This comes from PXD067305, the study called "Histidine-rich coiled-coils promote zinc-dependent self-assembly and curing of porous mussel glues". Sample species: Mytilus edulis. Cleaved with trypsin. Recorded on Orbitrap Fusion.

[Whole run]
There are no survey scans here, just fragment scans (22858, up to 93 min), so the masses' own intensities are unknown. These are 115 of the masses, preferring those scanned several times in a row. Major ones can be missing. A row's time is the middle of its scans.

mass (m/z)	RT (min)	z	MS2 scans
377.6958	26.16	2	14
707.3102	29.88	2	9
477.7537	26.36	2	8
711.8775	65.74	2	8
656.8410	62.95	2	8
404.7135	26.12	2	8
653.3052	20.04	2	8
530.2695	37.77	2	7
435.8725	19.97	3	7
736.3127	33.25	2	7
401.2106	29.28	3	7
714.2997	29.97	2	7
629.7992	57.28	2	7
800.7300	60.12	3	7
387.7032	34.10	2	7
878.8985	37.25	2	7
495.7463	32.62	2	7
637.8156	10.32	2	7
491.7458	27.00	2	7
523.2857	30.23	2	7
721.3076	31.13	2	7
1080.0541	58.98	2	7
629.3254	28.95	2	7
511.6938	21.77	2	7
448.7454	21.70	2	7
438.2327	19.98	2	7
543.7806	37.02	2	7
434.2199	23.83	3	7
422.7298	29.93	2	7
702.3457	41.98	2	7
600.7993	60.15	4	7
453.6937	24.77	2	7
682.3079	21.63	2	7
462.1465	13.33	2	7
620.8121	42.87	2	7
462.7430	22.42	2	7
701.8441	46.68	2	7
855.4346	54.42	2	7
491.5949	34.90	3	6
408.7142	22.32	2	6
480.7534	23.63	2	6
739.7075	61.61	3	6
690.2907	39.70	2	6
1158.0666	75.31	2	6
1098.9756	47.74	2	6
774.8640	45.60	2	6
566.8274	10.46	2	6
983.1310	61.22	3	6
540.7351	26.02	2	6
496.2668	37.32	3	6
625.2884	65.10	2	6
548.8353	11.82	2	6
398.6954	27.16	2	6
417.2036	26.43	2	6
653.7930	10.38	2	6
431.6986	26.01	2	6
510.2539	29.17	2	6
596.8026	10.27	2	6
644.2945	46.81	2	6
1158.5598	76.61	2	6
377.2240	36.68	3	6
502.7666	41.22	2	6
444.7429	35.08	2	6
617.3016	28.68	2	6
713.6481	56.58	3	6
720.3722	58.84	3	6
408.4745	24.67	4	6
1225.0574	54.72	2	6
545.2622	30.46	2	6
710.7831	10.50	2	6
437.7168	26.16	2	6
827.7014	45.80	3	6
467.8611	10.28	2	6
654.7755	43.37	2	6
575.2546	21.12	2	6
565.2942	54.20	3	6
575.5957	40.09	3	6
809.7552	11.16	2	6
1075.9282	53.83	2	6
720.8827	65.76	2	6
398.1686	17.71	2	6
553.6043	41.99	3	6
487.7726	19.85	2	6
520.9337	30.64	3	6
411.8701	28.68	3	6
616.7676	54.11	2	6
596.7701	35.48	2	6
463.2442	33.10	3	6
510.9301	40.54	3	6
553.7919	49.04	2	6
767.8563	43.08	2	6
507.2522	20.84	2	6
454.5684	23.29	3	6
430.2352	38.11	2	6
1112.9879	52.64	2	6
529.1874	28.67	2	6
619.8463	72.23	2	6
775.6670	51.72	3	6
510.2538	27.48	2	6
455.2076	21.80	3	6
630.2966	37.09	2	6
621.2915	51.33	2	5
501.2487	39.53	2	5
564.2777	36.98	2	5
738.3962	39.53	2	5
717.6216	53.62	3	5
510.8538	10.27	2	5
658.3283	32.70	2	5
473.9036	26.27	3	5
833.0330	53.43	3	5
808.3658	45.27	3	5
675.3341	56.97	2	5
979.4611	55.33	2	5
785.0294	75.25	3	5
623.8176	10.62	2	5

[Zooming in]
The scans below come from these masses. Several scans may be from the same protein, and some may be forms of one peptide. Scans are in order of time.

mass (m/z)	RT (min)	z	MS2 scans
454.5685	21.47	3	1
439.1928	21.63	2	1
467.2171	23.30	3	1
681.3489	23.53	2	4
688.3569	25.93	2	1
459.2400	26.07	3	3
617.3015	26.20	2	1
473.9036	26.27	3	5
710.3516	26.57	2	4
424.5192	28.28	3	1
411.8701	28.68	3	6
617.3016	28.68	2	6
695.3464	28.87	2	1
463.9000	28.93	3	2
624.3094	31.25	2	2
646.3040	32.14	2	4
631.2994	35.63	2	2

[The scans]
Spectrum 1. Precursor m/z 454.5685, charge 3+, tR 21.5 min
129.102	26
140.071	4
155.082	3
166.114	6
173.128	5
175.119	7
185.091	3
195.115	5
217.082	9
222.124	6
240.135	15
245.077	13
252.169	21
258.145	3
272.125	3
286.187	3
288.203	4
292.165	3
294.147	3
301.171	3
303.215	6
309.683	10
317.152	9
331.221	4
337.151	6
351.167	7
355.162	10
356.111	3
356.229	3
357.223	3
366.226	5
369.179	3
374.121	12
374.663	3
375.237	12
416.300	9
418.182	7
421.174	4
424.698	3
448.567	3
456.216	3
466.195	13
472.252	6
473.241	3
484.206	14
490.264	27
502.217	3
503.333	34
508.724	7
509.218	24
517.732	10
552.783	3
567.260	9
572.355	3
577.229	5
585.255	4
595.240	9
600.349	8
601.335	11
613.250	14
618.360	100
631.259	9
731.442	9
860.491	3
What each peak is:
| m/z | ion |
|---|---|
| 303.215 | y2 +RK |
| 416.300 | y3 +I |
| 503.333 | y4 +S |
| 252.169 | y4^2 |
| 618.360 | y5 +D |
| 309.683 | y5^2 |
| 731.442 | y6 +I |
| 366.226 | y6^2 |
| 860.491 | y7 +E |
| 552.783 | y9^2 +DE |
| 258.145 | b2 +EK |
| 502.217 | b4 +DE |
| 631.259 | b5 +E |
| 129.102 | y1-18 |
| 286.187 | y2-17 |
| 600.349 | y5-18 |
| 601.335 | y5-17 |
| 301.171 | y5-17^2 |
| 357.223 | y6-18^2 |
| 240.135 | b2-18 |
| 355.162 | b3-18 |
| 484.206 | b4-18 |
| 613.250 | b5-18 |
| 448.567 | precursor-18^3 |
| 217.082 | internal DE-28 |
| 245.077 | internal DE |
| 356.111 | internal DEE-18 |
| 374.121 | internal DEE |
| 472.252 | internal DSIR |
Shortlist:
1. EKDEEIDSIRK: 99%

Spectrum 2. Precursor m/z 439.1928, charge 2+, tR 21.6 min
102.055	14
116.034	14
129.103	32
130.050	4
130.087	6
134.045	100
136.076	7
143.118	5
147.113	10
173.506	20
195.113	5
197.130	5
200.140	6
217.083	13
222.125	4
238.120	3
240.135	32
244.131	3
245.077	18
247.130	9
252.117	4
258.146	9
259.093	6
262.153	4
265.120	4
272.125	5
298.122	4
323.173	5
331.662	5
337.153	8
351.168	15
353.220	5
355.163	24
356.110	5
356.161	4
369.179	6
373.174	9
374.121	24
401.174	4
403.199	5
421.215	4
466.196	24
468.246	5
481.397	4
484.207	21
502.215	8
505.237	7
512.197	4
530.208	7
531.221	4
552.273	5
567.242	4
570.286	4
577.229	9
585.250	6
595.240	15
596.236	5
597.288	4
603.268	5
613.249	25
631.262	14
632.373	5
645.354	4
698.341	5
Compared with scan 1, the neutral mass is about 484.31 Da lighter. Recurring here: that scan's b2, b4 and b5. Moved by the same mass: that scan's y5 to 134.045 (y1 here), y6 to 247.130 (y2 here).
What each peak is:
| m/z | ion |
|---|---|
| 134.045 | y1 +D |
| 247.130 | y2 +I |
| 258.146 | b2 +EK |
| 373.174 | b3 +D |
| 502.215 | b4 +E |
| 631.262 | b5 +E |
| 116.034 | y1-18 |
| 240.135 | b2-18 |
| 355.163 | b3-18 |
| 484.207 | b4-18 |
| 613.249 | b5-18 |
| 102.055 | a1 |
| 603.268 | a5 |
| 217.083 | internal DE-28 |
| 244.131 | internal KD |
| 245.077 | internal DE |
| 259.093 | internal EE |
| 356.110 | internal DEE-18 |
| 374.121 | internal DEE |
Shortlist:
1. EKDEEID: 95%

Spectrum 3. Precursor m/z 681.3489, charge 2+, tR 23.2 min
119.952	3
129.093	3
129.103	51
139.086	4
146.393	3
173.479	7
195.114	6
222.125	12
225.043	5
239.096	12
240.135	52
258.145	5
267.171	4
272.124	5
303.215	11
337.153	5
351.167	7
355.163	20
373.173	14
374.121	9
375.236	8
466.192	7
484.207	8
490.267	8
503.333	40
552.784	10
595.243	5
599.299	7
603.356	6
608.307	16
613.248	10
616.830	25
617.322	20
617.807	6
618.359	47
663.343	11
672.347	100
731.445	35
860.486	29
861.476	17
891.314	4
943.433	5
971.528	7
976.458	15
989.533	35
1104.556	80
Same neutral mass as scan 1, at another charge, but 2 min later. The peaks in common include scan 1's b2, y2, y4, y5, y6, y7 and y9^2.
What each peak is:
| m/z | ion |
|---|---|
| 303.215 | y2 +RK |
| 503.333 | y4 +SI |
| 618.359 | y5 +D |
| 731.445 | y6 +I |
| 860.486 | y7 +E |
| 989.533 | y8 +E |
| 1104.556 | y9 +D |
| 552.784 | y9^2 |
| 616.830 | y10^2 +K |
| 258.145 | b2 +EK |
| 373.173 | b3 +D |
| 129.103 | y1-18 |
| 971.528 | y8-18 |
| 240.135 | b2-18 |
| 355.163 | b3-18 |
| 484.207 | b4-18 |
| 613.248 | b5-18 |
| 599.299 | b10-18^2 |
| 672.347 | precursor-18^2 |
| 374.121 | internal DEE |
Shortlist:
1. EKDEEIDSIRK: 99%

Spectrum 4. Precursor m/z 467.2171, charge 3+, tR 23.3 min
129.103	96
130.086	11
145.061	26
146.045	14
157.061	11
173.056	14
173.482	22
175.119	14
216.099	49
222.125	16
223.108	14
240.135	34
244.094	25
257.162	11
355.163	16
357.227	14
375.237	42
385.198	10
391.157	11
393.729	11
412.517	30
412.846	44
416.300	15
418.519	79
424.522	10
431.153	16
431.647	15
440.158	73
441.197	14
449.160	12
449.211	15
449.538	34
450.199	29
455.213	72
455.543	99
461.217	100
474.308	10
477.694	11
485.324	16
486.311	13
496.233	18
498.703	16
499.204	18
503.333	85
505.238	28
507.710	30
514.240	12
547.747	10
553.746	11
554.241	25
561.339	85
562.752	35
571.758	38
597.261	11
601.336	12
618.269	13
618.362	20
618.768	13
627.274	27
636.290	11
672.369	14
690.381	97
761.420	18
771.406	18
Against scan 1, this peptide measures about 37.95 Da heavier. Recurring here: that scan's y3, y4 and y5. Shifted by that mass, divided by the ion's charge: that scan's y9^2 to 571.758.
What each peak is:
| m/z | ion |
|---|---|
| 416.300 | y3 +IRK |
| 503.333 | y4 +S |
| 618.362 | y5 +D |
| 514.240 | y8^2 +E[Cation:Ca]EI |
| 571.758 | y9^2 +D |
| 449.160 | b7^2 |
| 627.274 | b10^2 +SIR |
| 129.103 | y1-18 |
| 130.086 | y1-17 |
| 485.324 | y4-18 |
| 486.311 | y4-17 |
| 601.336 | y5-17 |
| 357.227 | y6-18^2 |
| 505.238 | y8-18^2 |
| 562.752 | y9-18^2 |
| 240.135 | b2-18 |
| 355.163 | b3-18 |
| 440.158 | b7-18^2 |
| 618.269 | b10-18^2 |
| 618.768 | b10-17^2 |
| 461.217 | precursor-18^3 |
Shortlist:
1. EKDEEIDSIRK with a calcium ion in place of two protons (+37.947 Da) (unlocalised): 90%

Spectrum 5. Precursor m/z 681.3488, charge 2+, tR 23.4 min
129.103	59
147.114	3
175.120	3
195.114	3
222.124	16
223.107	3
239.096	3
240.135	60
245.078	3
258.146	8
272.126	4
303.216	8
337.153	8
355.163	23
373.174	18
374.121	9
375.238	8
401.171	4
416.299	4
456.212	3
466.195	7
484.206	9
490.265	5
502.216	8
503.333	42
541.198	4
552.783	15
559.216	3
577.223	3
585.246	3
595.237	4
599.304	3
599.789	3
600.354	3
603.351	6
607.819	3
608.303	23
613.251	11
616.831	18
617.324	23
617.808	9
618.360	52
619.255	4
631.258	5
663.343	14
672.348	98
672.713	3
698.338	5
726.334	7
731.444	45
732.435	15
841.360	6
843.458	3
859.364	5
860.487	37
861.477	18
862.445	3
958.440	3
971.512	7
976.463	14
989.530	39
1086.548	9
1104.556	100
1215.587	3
Same precursor as scan 3 and at about the same time. Shared peaks include scan 3's y4, y5, y6, y7, y8, y9, y9^2 and y10^2.
What each peak is:
| m/z | ion |
|---|---|
| 147.114 | y1 +K |
| 303.216 | y2 +R |
| 416.299 | y3 +I |
| 503.333 | y4 +S |
| 618.360 | y5 +D |
| 731.444 | y6 +I |
| 860.487 | y7 +E |
| 989.530 | y8 +E |
| 1104.556 | y9 +D |
| 552.783 | y9^2 |
| 616.831 | y10^2 +K |
| 258.146 | b2 +EK |
| 373.174 | b3 +D |
| 502.216 | b4 +E |
| 631.258 | b5 +E |
| 859.364 | b7 +ID |
| 1215.587 | b10 +SIR |
| 608.303 | b10^2 |
| 129.103 | y1-18 |
| 600.354 | y5-18 |
| 843.458 | y7-17 |
| 971.512 | y8-18 |
| 1086.548 | y9-18 |
| 607.819 | y10-18^2 |
| 240.135 | b2-18 |
| 355.163 | b3-18 |
| 484.206 | b4-18 |
| 613.251 | b5-18 |
| 726.334 | b6-18 |
| 841.360 | b7-18 |
| 599.789 | b10-17^2 |
| 672.348 | precursor-18^2 |
| 245.078 | internal DE |
| 374.121 | internal DEE |
Shortlist:
1. EKDEEIDSIRK: 99%

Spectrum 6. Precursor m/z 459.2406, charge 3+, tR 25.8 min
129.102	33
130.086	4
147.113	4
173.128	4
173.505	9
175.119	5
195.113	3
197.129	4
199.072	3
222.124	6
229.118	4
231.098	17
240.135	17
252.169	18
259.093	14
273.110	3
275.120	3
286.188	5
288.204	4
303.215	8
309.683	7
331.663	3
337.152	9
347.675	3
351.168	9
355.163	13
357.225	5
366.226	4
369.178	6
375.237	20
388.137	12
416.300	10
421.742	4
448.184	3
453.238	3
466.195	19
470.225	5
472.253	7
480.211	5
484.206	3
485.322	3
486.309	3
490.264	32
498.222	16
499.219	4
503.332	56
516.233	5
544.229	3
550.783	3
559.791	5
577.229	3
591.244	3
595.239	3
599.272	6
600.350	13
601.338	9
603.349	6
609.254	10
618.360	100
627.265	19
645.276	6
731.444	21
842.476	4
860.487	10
Compared with scan 1, the neutral mass is about 14.02 Da heavier. Shared peaks include scan 1's y3, y4, y4^2, y5, y5^2, y6, y6^2 and y7. Moved by the same mass, divided by the ion's charge: scan 1's b4 to 516.233, b5 to 645.276, y9^2 to 559.791.
What each peak is:
| m/z | ion |
|---|---|
| 147.113 | y1 +K |
| 303.215 | y2 +R |
| 416.300 | y3 +I |
| 503.332 | y4 +S |
| 252.169 | y4^2 |
| 618.360 | y5 +D |
| 309.683 | y5^2 |
| 731.444 | y6 +I |
| 366.226 | y6^2 |
| 860.487 | y7 +E |
| 559.791 | y9^2 +DE[Methyl] |
| 516.233 | b4 |
| 645.276 | b5 +E |
| 129.102 | y1-18 |
| 130.086 | y1-17 |
| 286.188 | y2-17 |
| 485.322 | y4-18 |
| 486.309 | y4-17 |
| 600.350 | y5-18 |
| 601.338 | y5-17 |
| 842.476 | y7-18 |
| 421.742 | y7-18^2 |
| 550.783 | y9-18^2 |
| 240.135 | b2-18 |
| 355.163 | b3-18 |
| 498.222 | b4-18 |
| 627.265 | b5-18 |
| 453.238 | precursor-18^3 |
| 229.118 | internal ID |
| 231.098 | internal DE[Methyl]-28 |
| 259.093 | internal DE[Methyl] |
| 273.110 | internal E[Methyl]E |
| 357.225 | internal SIR |
| 388.137 | internal DE[Methyl]E |
| 472.253 | internal DSIR |
Shortlist:
1. EKDE[Methyl]EIDSIRK: 75%
2. EKD[Methyl]EEIDSIRK: 15%

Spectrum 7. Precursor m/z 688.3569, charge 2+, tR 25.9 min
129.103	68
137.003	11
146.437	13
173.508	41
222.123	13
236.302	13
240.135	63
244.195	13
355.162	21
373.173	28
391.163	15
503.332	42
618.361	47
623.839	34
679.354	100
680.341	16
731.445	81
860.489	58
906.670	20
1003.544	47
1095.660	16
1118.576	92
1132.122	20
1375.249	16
Compared with scan 1, this peptide measures about 14.02 Da heavier. Shared peaks include scan 1's y4, y5, y6 and y7.
What each peak is:
| m/z | ion |
|---|---|
| 503.332 | y4 |
| 618.361 | y5 +D |
| 731.445 | y6 +I |
| 860.489 | y7 +E |
| 1003.544 | y8 +E[Methyl] |
| 1118.576 | y9 +D |
| 623.839 | y10^2 +K |
| 373.173 | b3 +EKD |
| 129.103 | y1-18 |
| 240.135 | b2-18 |
| 355.162 | b3-18 |
| 679.354 | precursor-18^2 |
Shortlist:
1. EKDE[Methyl]EIDSIRK: 90%

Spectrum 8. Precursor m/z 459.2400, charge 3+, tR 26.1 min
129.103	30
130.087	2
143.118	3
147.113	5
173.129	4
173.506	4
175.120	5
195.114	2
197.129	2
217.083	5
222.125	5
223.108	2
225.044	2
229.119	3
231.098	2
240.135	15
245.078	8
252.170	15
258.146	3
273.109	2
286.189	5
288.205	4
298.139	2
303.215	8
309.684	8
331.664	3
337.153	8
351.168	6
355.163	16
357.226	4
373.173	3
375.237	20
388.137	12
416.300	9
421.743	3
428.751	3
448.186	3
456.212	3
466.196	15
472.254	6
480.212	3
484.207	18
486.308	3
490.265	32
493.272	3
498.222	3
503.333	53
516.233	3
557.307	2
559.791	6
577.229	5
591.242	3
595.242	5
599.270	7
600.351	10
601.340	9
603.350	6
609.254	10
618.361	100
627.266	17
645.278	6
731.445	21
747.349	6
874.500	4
What each peak is:
| m/z | ion |
|---|---|
| 147.113 | y1 +K |
| 303.215 | y2 +R |
| 416.300 | y3 +I |
| 503.333 | y4 +S |
| 252.170 | y4^2 |
| 618.361 | y5 +D |
| 309.684 | y5^2 |
| 731.445 | y6 +I |
| 874.500 | y7 +E[Methyl] |
| 559.791 | y9^2 +DE |
| 258.146 | b2 +EK |
| 373.173 | b3 +D |
| 645.278 | b5 +EE[Methyl] |
| 129.103 | y1-18 |
| 130.087 | y1-17 |
| 286.189 | y2-17 |
| 486.308 | y4-17 |
| 600.351 | y5-18 |
| 428.751 | y7-18^2 |
| 493.272 | y8-18^2 |
| 240.135 | b2-18 |
| 355.163 | b3-18 |
| 484.207 | b4-18 |
| 627.266 | b5-18 |
| 217.083 | internal DE-28 |
| 229.119 | internal ID |
| 245.078 | internal DE |
| 273.109 | internal EE[Methyl] |
| 357.226 | internal SIR |
| 388.137 | internal DEE[Methyl] |
| 472.254 | internal DSIR |
| 516.233 | internal KDEE[Methyl] |
Shortlist:
1. EKDEE[Methyl]IDSIRK: 45%
2. EKDE[Methyl]EIDSIRK: 45%

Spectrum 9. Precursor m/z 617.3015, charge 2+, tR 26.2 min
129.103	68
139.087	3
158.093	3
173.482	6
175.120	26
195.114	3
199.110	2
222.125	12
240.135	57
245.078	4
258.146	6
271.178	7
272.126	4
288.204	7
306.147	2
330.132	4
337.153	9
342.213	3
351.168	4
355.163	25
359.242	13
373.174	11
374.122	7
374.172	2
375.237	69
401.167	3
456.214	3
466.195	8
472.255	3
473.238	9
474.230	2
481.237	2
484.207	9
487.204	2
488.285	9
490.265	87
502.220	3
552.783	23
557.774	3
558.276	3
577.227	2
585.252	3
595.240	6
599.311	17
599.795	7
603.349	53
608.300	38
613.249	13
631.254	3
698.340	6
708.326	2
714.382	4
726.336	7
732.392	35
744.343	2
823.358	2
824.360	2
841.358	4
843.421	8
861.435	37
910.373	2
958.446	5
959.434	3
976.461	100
Relative to scan 5, the neutral mass is about 128.09 Da lighter. Recurring here: that scan's b2, b3, b4 and b5. Shifted by that mass: that scan's y2 to 175.120 (y1 here), y3 to 288.204 (y2 here), y4 to 375.237 (y3 here), y5 to 490.265 (y4 here), y6 to 603.349 (y5 here).
What each peak is:
| m/z | ion |
|---|---|
| 175.120 | y1 +R |
| 288.204 | y2 +I |
| 375.237 | y3 +S |
| 490.265 | y4 +D |
| 603.349 | y5 +I |
| 732.392 | y6 +E |
| 861.435 | y7 +E |
| 976.461 | y8 +D |
| 552.783 | y9^2 +K |
| 258.146 | b2 +EK |
| 373.174 | b3 +D |
| 502.220 | b4 +E |
| 631.254 | b5 +E |
| 744.343 | b6 +I |
| 158.093 | y1-17 |
| 271.178 | y2-17 |
| 472.255 | y4-18 |
| 473.238 | y4-17 |
| 714.382 | y6-18 |
| 843.421 | y7-18 |
| 958.446 | y8-18 |
| 959.434 | y8-17 |
| 240.135 | b2-18 |
| 355.163 | b3-18 |
| 484.207 | b4-18 |
| 613.249 | b5-18 |
| 726.336 | b6-18 |
| 841.358 | b7-18 |
| 608.300 | precursor-18^2 |
| 245.078 | internal DE |
| 374.122 | internal DEE |
| 487.204 | internal DEEI |
Shortlist:
1. EKDEEIDSIR: 99%

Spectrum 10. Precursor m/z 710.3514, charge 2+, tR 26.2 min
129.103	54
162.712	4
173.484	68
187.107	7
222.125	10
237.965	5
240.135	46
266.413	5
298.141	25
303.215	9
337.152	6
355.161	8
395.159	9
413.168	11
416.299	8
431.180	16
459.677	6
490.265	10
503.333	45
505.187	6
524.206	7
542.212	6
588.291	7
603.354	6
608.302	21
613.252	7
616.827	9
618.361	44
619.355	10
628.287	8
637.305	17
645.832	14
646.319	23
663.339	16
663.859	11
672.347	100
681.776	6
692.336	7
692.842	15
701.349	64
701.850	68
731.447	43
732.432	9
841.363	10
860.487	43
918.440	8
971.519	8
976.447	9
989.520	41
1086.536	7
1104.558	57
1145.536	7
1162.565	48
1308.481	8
Relative to scan 1, this peptide measures about 58.00 Da heavier. Recurring here: scan 1's y2, y3, y4, y5, y6 and y7.
What each peak is:
| m/z | ion |
|---|---|
| 303.215 | y2 +RK |
| 416.299 | y3 +I |
| 503.333 | y4 +S |
| 618.361 | y5 +D |
| 731.447 | y6 +I |
| 860.487 | y7 +E |
| 989.520 | y8 +E |
| 1104.558 | y9 +D |
| 645.832 | y10^2 +K[Carboxymethyl] |
| 431.180 | b3 +EK[Carboxymethyl]D |
| 637.305 | b10^2 |
| 129.103 | y1-18 |
| 971.519 | y8-18 |
| 1086.536 | y9-18 |
| 298.141 | b2-18 |
| 413.168 | b3-18 |
| 542.212 | b4-18 |
| 628.287 | b10-18^2 |
| 701.349 | precursor-18^2 |
| 701.850 | precursor-17^2 |
Shortlist:
1. EK[Carboxymethyl]DEEIDSIRK: 75%

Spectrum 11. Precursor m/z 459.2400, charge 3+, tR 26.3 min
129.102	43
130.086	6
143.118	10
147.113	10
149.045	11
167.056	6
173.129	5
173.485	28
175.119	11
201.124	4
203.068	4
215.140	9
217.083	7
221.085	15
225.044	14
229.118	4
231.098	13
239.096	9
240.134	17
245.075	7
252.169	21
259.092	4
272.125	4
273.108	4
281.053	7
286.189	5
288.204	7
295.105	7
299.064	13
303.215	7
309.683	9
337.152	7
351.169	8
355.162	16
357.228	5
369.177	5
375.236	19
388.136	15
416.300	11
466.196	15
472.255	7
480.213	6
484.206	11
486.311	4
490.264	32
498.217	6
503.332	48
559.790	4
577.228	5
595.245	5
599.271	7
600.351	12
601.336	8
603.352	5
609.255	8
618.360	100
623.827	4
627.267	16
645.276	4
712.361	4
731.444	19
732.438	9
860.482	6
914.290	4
What each peak is: no ion series assigned
Shortlist: unassigned

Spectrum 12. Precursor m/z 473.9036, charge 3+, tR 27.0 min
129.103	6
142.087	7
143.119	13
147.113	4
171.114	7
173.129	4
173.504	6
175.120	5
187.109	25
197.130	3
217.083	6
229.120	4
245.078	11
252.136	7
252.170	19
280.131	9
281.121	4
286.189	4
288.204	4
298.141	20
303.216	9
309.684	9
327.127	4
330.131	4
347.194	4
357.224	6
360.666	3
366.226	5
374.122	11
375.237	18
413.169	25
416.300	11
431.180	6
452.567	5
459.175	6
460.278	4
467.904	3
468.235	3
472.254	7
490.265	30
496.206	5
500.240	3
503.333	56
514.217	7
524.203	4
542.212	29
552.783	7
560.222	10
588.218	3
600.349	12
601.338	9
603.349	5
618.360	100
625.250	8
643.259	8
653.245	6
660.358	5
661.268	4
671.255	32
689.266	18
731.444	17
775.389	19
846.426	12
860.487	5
Against scan 1, this peptide measures about 58.01 Da heavier. Shared peaks include that scan's y4, y4^2, y5, y5^2, y6, y6^2, y7 and y9^2. Moved by the same mass: that scan's b4 to 560.222, b5 to 689.266.
What each peak is:
| m/z | ion |
|---|---|
| 147.113 | y1 +K |
| 303.216 | y2 +R |
| 416.300 | y3 +I |
| 503.333 | y4 +S |
| 252.170 | y4^2 |
| 618.360 | y5 +D |
| 309.684 | y5^2 |
| 731.444 | y6 +I |
| 366.226 | y6^2 |
| 860.487 | y7 +E |
| 552.783 | y9^2 +DE |
| 431.180 | b3 +EK[Carboxymethyl]D |
| 560.222 | b4 +E |
| 689.266 | b5 +E |
| 129.103 | y1-18 |
| 286.189 | y2-17 |
| 600.349 | y5-18 |
| 601.338 | y5-17 |
| 357.224 | y6-18^2 |
| 298.141 | b2-18 |
| 413.169 | b3-18 |
| 542.212 | b4-18 |
| 671.255 | b5-18 |
| 661.268 | a5 |
| 467.904 | precursor-18^3 |
| 468.235 | precursor-17^3 |
| 217.083 | internal DE-28 |
| 229.120 | internal ID |
| 245.078 | internal DE |
| 374.122 | internal DEE |
| 472.254 | internal DSIR |
Shortlist:
1. EK[Carboxymethyl]DEEIDSIRK: 75%

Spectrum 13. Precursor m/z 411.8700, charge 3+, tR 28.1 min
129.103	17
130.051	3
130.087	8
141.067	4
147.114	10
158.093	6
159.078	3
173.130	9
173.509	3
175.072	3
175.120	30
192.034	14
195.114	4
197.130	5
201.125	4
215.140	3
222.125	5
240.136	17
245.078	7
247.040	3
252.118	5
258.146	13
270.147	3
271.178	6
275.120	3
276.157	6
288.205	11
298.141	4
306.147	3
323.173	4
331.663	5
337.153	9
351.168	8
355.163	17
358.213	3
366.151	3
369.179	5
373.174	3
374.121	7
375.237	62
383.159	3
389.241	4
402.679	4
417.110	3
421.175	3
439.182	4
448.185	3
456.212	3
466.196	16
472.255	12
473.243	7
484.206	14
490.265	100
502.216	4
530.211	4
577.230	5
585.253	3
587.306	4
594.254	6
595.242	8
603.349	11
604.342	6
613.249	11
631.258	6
Same neutral mass as scan 9, in a different charge state, but 2 min later. The peaks in common include that scan's b3, b4, b5, y1, y2, y3, y4 and y5.
What each peak is:
| m/z | ion |
|---|---|
| 175.120 | y1 +R |
| 288.205 | y2 +I |
| 375.237 | y3 +S |
| 490.265 | y4 +D |
| 603.349 | y5 +I |
| 258.146 | b2 +EK |
| 373.174 | b3 +D |
| 502.216 | b4 +E |
| 631.258 | b5 +E |
| 158.093 | y1-17 |
| 271.178 | y2-17 |
| 358.213 | y3-17 |
| 472.255 | y4-18 |
| 473.243 | y4-17 |
| 240.136 | b2-18 |
| 355.163 | b3-18 |
| 484.206 | b4-18 |
| 613.249 | b5-18 |
| 173.130 | internal SI-28 |
| 201.125 | internal SI |
| 245.078 | internal DE |
| 374.121 | internal DEE |
Shortlist:
1. EKDEEIDSIR: 99%

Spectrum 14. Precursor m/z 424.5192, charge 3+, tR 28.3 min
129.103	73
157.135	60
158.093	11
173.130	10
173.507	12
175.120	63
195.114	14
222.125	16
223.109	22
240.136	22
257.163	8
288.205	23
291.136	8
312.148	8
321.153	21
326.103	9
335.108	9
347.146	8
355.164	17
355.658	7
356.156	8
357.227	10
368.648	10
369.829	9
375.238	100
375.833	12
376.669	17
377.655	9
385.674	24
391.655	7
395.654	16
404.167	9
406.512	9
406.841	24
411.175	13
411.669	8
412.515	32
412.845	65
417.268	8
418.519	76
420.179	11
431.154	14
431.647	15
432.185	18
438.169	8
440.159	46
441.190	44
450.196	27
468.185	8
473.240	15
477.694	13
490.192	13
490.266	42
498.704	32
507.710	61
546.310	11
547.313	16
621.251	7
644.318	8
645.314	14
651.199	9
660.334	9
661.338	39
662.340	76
Against scan 9, this peptide measures about 37.95 Da heavier. The peaks in common include scan 9's y1, y2, y3 and y4.
What each peak is:
| m/z | ion |
|---|---|
| 175.120 | y1 +R |
| 288.205 | y2 +I |
| 375.238 | y3 +S |
| 490.266 | y4 +D |
| 450.196 | y7^2 +E[Cation:Ca]EI |
| 507.710 | y8^2 +D |
| 335.108 | b5^2 |
| 391.655 | b6^2 +I |
| 158.093 | y1-17 |
| 357.227 | y3-18 |
| 473.240 | y4-17 |
| 441.190 | y7-18^2 |
| 498.704 | y8-18^2 |
| 240.136 | b2-18 |
| 355.164 | b3-18 |
| 651.199 | b5-18 |
| 326.103 | b5-18^2 |
| 440.159 | b7-18^2 |
| 418.519 | precursor-18^3 |
Shortlist:
1. EKDEEIDSIR with a calcium ion in place of two protons (+37.947 Da); the site is not settled: 90%

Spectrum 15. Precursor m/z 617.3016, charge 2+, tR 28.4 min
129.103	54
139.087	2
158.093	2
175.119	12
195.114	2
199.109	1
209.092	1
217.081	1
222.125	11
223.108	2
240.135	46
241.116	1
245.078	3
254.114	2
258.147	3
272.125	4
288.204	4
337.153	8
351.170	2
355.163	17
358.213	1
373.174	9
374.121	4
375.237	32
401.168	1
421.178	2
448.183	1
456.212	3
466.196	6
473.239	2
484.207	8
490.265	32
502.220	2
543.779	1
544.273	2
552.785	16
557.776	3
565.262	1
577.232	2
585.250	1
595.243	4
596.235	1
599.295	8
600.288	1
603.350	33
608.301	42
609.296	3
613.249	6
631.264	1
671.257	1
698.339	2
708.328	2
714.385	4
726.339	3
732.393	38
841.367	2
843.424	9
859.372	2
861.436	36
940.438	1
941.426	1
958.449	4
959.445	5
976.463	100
The same precursor as scan 9, but 2 min later. Recurring here: that scan's y2, y3, y4, y5, y6, y7, y8 and y9^2.
What each peak is:
| m/z | ion |
|---|---|
| 175.119 | y1 +R |
| 288.204 | y2 +I |
| 375.237 | y3 +S |
| 490.265 | y4 +D |
| 603.350 | y5 +I |
| 732.393 | y6 +E |
| 861.436 | y7 +E |
| 976.463 | y8 +D |
| 552.785 | y9^2 +K |
| 258.147 | b2 +EK |
| 373.174 | b3 +D |
| 502.220 | b4 +E |
| 631.264 | b5 +E |
| 859.372 | b7 +ID |
| 158.093 | y1-17 |
| 358.213 | y3-17 |
| 473.239 | y4-17 |
| 714.385 | y6-18 |
| 843.424 | y7-18 |
| 958.449 | y8-18 |
| 959.445 | y8-17 |
| 543.779 | y9-18^2 |
| 544.273 | y9-17^2 |
| 240.135 | b2-18 |
| 355.163 | b3-18 |
| 484.207 | b4-18 |
| 613.249 | b5-18 |
| 726.339 | b6-18 |
| 841.367 | b7-18 |
| 608.301 | precursor-18^2 |
| 217.081 | internal DE-28 |
| 245.078 | internal DE |
| 374.121 | internal DEE |
Shortlist:
1. EKDEEIDSIR: 99%

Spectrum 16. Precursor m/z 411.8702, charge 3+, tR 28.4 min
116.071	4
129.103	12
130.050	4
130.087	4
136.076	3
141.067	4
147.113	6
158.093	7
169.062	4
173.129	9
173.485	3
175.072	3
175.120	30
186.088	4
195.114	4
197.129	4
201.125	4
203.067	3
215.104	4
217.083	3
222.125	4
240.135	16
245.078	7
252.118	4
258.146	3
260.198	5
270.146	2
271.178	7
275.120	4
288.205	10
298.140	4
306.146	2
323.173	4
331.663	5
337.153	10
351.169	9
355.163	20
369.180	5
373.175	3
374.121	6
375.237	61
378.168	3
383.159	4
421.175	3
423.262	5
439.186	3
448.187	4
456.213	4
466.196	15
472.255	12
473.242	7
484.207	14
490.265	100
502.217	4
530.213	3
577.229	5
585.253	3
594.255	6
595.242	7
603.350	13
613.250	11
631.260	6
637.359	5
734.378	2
The same neutral mass as scan 15, at another charge and at about the same time. The peaks in common include that scan's b3, b4, b5, y1, y2, y3, y4 and y5.
What each peak is:
| m/z | ion |
|---|---|
| 175.120 | y1 +R |
| 288.205 | y2 +I |
| 375.237 | y3 +S |
| 490.265 | y4 +D |
| 603.350 | y5 +I |
| 258.146 | b2 +EK |
| 373.175 | b3 +D |
| 502.217 | b4 +E |
| 631.260 | b5 +E |
| 158.093 | y1-17 |
| 271.178 | y2-17 |
| 472.255 | y4-18 |
| 473.242 | y4-17 |
| 240.135 | b2-18 |
| 355.163 | b3-18 |
| 484.207 | b4-18 |
| 613.250 | b5-18 |
| 173.129 | internal SI-28 |
| 175.072 | internal DS-28 |
| 201.125 | internal SI |
| 203.067 | internal DS |
| 217.083 | internal DE-28 |
| 245.078 | internal DE |
| 374.121 | internal DEE |
Shortlist:
1. EKDEEIDSIR: 99%

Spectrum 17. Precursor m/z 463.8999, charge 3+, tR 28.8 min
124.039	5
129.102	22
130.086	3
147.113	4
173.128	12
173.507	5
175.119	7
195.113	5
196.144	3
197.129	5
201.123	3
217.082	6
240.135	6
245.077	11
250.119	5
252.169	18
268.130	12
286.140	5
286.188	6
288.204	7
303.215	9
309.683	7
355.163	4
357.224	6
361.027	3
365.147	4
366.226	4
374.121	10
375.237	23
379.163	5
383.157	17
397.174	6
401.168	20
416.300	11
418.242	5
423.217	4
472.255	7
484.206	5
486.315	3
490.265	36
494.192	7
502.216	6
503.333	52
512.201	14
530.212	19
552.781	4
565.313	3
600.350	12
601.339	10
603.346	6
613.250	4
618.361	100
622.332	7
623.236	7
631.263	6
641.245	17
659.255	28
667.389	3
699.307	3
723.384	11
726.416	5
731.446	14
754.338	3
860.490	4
Compared with scan 1, the neutral mass is about 27.99 Da heavier. The peaks in common include that scan's y4, y4^2, y5, y5^2, y6, y6^2, y7 and y9^2. Moved by the same mass: scan 1's b2 to 286.140, b4 to 530.212, b5 to 659.255.
What each peak is:
| m/z | ion |
|---|---|
| 147.113 | y1 +K |
| 303.215 | y2 +R |
| 416.300 | y3 +I |
| 503.333 | y4 +S |
| 252.169 | y4^2 |
| 618.361 | y5 +D |
| 309.683 | y5^2 |
| 731.446 | y6 +I |
| 366.226 | y6^2 |
| 860.490 | y7 +E |
| 552.781 | y9^2 +DE |
| 286.140 | b2 +[Formyl]-EK |
| 401.168 | b3 +D |
| 530.212 | b4 +E |
| 659.255 | b5 +E |
| 129.102 | y1-18 |
| 130.086 | y1-17 |
| 286.188 | y2-17 |
| 600.350 | y5-18 |
| 601.339 | y5-17 |
| 357.224 | y6-18^2 |
| 268.130 | b2-18 |
| 383.157 | b3-18 |
| 512.201 | b4-18 |
| 641.245 | b5-18 |
| 754.338 | b6-18 |
| 502.216 | a4 |
| 631.263 | a5 |
| 173.128 | internal SI-28 |
| 201.123 | internal SI |
| 217.082 | internal DE-28 |
| 245.077 | internal DE |
| 374.121 | internal DEE |
| 472.255 | internal DSIR |
Shortlist:
1. [Formyl]-EKDEEIDSIRK: 90%

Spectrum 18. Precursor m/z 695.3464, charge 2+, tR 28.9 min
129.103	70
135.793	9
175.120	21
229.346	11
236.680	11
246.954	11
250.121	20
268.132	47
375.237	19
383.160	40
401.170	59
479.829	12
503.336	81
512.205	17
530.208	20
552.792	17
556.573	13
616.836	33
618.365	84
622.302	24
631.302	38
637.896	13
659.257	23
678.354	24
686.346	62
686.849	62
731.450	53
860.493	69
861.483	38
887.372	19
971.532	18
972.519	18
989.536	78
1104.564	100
The same neutral mass as scan 17, at another charge and at about the same time. The peaks in common include scan 17's b3, b5, y4, y5, y6, y7 and y9^2.
What each peak is:
| m/z | ion |
|---|---|
| 503.336 | y4 |
| 618.365 | y5 +D |
| 731.450 | y6 +I |
| 860.493 | y7 +E |
| 989.536 | y8 +E |
| 1104.564 | y9 +D |
| 552.792 | y9^2 |
| 616.836 | y10^2 +K |
| 401.170 | b3 +[Formyl]-EKD |
| 659.257 | b5 +EE |
| 887.372 | b7 +ID |
| 622.302 | b10^2 +SIR |
| 129.103 | y1-18 |
| 971.532 | y8-18 |
| 972.519 | y8-17 |
| 268.132 | b2-18 |
| 383.160 | b3-18 |
| 512.205 | b4-18 |
| 686.346 | precursor-18^2 |
| 686.849 | precursor-18^2 13C |
Shortlist:
1. [Formyl]-EKDEEIDSIRK: 90%

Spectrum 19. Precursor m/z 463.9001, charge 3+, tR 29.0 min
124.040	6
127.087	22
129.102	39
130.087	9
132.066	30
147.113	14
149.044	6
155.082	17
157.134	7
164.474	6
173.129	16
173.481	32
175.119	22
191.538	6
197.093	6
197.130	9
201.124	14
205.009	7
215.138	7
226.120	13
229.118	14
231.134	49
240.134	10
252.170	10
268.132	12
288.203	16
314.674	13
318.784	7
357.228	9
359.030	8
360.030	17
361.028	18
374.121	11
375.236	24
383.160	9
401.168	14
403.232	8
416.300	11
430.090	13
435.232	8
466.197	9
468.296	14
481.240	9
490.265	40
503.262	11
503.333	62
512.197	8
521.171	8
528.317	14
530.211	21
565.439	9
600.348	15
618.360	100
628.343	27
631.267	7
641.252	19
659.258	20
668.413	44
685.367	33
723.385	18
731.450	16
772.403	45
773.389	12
The same neutral mass as scan 18, at another charge and at about the same time. The peaks in common include scan 18's b3, b5, y4, y5 and y6.
What each peak is:
| m/z | ion |
|---|---|
| 147.113 | y1 +K |
| 416.300 | y3 +IR |
| 503.333 | y4 +S |
| 252.170 | y4^2 |
| 618.360 | y5 +D |
| 731.450 | y6 +I |
| 401.168 | b3 +[Formyl]-EKD |
| 530.211 | b4 +E |
| 659.258 | b5 +E |
| 129.102 | y1-18 |
| 130.087 | y1-17 |
| 600.348 | y5-18 |
| 268.132 | b2-18 |
| 383.160 | b3-18 |
| 512.197 | b4-18 |
| 357.228 | internal SIR |
| 374.121 | internal DEE |
Shortlist:
1. [Formyl]-EKDEEIDSIRK: 80%

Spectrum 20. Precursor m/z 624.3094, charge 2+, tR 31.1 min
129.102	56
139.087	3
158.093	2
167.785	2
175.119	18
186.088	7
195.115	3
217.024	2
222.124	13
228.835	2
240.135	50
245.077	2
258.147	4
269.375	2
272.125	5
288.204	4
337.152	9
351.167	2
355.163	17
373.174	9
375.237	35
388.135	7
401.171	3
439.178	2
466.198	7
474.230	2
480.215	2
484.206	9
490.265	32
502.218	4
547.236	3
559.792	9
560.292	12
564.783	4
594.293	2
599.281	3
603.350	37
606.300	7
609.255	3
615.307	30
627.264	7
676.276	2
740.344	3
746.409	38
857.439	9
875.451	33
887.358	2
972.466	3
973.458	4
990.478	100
Compared with scan 16, the neutral mass is about 14.02 Da heavier. Shared peaks include that scan's b2, b3, b4, y1, y2, y3, y4 and y5.
What each peak is:
| m/z | ion |
|---|---|
| 175.119 | y1 +R |
| 288.204 | y2 +I |
| 375.237 | y3 +S |
| 490.265 | y4 +D |
| 603.350 | y5 +I |
| 746.409 | y6 +E[Methyl] |
| 875.451 | y7 +E |
| 990.478 | y8 +D |
| 559.792 | y9^2 +K |
| 258.147 | b2 +EK |
| 373.174 | b3 +D |
| 502.218 | b4 +E |
| 158.093 | y1-17 |
| 857.439 | y7-18 |
| 972.466 | y8-18 |
| 973.458 | y8-17 |
| 240.135 | b2-18 |
| 355.163 | b3-18 |
| 484.206 | b4-18 |
| 627.264 | b5-18 |
| 740.344 | b6-18 |
| 615.307 | precursor-18^2 |
| 245.077 | internal DE |
| 388.135 | internal DEE[Methyl] |
| 560.292 | y9^2 13C |
Shortlist:
1. EKDEE[Methyl]IDSIR: 90%

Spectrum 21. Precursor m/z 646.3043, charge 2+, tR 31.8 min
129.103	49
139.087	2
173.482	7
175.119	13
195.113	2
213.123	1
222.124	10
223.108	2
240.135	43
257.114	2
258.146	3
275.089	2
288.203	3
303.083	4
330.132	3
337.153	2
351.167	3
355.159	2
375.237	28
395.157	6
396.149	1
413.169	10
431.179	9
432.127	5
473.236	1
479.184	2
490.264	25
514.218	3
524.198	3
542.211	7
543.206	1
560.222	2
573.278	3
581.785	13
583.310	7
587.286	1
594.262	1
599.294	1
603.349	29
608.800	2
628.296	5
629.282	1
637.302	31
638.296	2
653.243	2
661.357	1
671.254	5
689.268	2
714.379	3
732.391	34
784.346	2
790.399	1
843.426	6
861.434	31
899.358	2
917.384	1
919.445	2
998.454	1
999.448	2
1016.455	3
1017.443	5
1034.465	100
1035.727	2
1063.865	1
What each peak is: no ion series assigned
Shortlist: no reliable match

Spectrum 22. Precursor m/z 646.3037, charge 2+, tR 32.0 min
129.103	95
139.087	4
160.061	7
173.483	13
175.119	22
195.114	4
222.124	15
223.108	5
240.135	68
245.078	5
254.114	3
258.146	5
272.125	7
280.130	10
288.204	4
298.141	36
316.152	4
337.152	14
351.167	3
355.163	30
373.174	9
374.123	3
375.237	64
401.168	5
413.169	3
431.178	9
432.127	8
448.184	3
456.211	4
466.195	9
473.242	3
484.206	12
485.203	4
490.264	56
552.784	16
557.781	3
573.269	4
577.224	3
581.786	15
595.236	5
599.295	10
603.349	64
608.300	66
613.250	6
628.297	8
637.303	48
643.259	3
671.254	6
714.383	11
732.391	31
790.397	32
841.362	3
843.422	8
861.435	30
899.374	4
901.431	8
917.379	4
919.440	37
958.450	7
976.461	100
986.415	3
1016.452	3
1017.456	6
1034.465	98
Relative to scan 16, the neutral mass is about 58.00 Da heavier. Recurring here: that scan's y1, y2, y3, y4 and y5. Shifted by that mass: that scan's b2 to 316.152, b3 to 431.178.
What each peak is:
| m/z | ion |
|---|---|
| 175.119 | y1 +R |
| 288.204 | y2 +I |
| 375.237 | y3 +S |
| 490.264 | y4 +D |
| 603.349 | y5 +I |
| 732.391 | y6 +E |
| 861.435 | y7 +E |
| 976.461 | y8 +D |
| 581.786 | y9^2 +K[Carboxymethyl] |
| 316.152 | b2 +EK[Carboxymethyl] |
| 431.178 | b3 +D |
| 917.379 | b7 |
| 473.242 | y4-17 |
| 714.383 | y6-18 |
| 843.422 | y7-18 |
| 958.450 | y8-18 |
| 573.269 | y9-17^2 |
| 298.141 | b2-18 |
| 413.169 | b3-18 |
| 671.254 | b5-18 |
| 899.374 | b7-18 |
| 637.303 | precursor-18^2 |
| 245.078 | internal DE |
| 374.123 | internal DEE |
Shortlist:
1. EK[Carboxymethyl]DEEIDSIR: 55%

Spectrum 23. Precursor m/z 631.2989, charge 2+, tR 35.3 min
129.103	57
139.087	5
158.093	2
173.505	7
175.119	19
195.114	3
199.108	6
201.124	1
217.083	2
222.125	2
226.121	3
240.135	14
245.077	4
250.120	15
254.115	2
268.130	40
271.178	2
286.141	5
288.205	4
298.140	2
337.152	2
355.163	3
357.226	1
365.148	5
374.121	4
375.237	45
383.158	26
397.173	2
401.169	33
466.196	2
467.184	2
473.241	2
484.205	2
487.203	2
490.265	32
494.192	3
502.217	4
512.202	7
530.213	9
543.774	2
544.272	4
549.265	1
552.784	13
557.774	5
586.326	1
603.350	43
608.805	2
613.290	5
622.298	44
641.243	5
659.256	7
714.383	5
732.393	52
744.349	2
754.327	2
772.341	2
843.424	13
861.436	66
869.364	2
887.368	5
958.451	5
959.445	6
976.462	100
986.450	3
Compared with scan 16, the neutral mass is about 27.99 Da heavier. Shared peaks include scan 16's y1, y2, y3, y4 and y5. Moved by the same mass: scan 16's b2 to 286.141, b3 to 401.169, b4 to 530.213, b5 to 659.256.
What each peak is:
| m/z | ion |
|---|---|
| 175.119 | y1 +R |
| 288.205 | y2 +I |
| 375.237 | y3 +S |
| 490.265 | y4 +D |
| 603.350 | y5 +I |
| 732.393 | y6 +E |
| 861.436 | y7 +E |
| 976.462 | y8 +D |
| 552.784 | y9^2 +K |
| 286.141 | b2 +[Formyl]-EK |
| 401.169 | b3 +D |
| 530.213 | b4 +E |
| 659.256 | b5 +E |
| 772.341 | b6 +I |
| 887.368 | b7 +D |
| 158.093 | y1-17 |
| 271.178 | y2-17 |
| 357.226 | y3-18 |
| 473.241 | y4-17 |
| 586.326 | y5-17 |
| 714.383 | y6-18 |
| 843.424 | y7-18 |
| 958.451 | y8-18 |
| 959.445 | y8-17 |
| 543.774 | y9-18^2 |
| 544.272 | y9-17^2 |
| 268.130 | b2-18 |
| 383.158 | b3-18 |
| 512.202 | b4-18 |
| 641.243 | b5-18 |
| 754.327 | b6-18 |
| 869.364 | b7-18 |
| 502.217 | a4 |
| 744.349 | a6 |
| 622.298 | precursor-18^2 |
| 201.124 | internal SI |
| 217.083 | internal DE-28 |
| 245.077 | internal DE |
| 374.121 | internal DEE |
| 487.203 | internal DEEI |
Shortlist:
1. [Formyl]-EKDEEIDSIR: 90%

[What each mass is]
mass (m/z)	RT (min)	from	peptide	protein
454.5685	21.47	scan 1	EKDEEIDSIRK	Paramyosin (A0A8S3RM96)
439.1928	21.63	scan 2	EKDEEID	Paramyosin (A0A8S3RM96)
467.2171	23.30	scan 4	EKDEEIDSIRK, carrying a calcium ion in place of two protons (+37.947 Da) at an undetermined site	Paramyosin (A0A8S3RM96)
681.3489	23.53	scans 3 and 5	EKDEEIDSIRK	Paramyosin (A0A8S3RM96)
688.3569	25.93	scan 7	EKDE[Methyl]EIDSIRK	Paramyosin (A0A8S3RM96)
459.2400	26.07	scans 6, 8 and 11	EKDE[Methyl]EIDSIRK (site uncertain)	Paramyosin (A0A8S3RM96)
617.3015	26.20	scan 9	EKDEEIDSIR	Paramyosin (A0A8S3RM96)
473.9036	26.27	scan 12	EK[Carboxymethyl]DEEIDSIRK (uncertain)	Paramyosin (A0A8S3RM96), if the peptide is right
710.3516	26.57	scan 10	EK[Carboxymethyl]DEEIDSIRK (uncertain)	Paramyosin (A0A8S3RM96), if the peptide is right
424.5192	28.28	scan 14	EKDEEIDSIR and a calcium ion in place of two protons (+37.947 Da), position not fixed by the fragments	Paramyosin (A0A8S3RM96)
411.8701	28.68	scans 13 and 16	EKDEEIDSIR	Paramyosin (A0A8S3RM96)
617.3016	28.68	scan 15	EKDEEIDSIR	Paramyosin (A0A8S3RM96)
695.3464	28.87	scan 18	[Formyl]-EKDEEIDSIRK	Paramyosin (A0A8S3RM96)
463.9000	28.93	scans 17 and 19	[Formyl]-EKDEEIDSIRK	Paramyosin (A0A8S3RM96)
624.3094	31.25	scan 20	EKDEE[Methyl]IDSIR	Paramyosin (A0A8S3RM96)
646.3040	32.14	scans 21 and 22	EK[Carboxymethyl]DEEIDSIR (uncertain)	Paramyosin (A0A8S3RM96), if the peptide is right
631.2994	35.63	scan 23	[Formyl]-EKDEEIDSIR	Paramyosin (A0A8S3RM96)

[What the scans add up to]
- Scans 1, 2, 3, 4, 5, 6, 7, 8, 9, 13, 14, 15, 16, 17, 18, 20 and 23: 3 peptides of Paramyosin (MEDL_24660, A0A8S3RM96). These scans cover residues 504-514 of its 869 residues. Scans 10, 12, 19 and 22 may belong here too.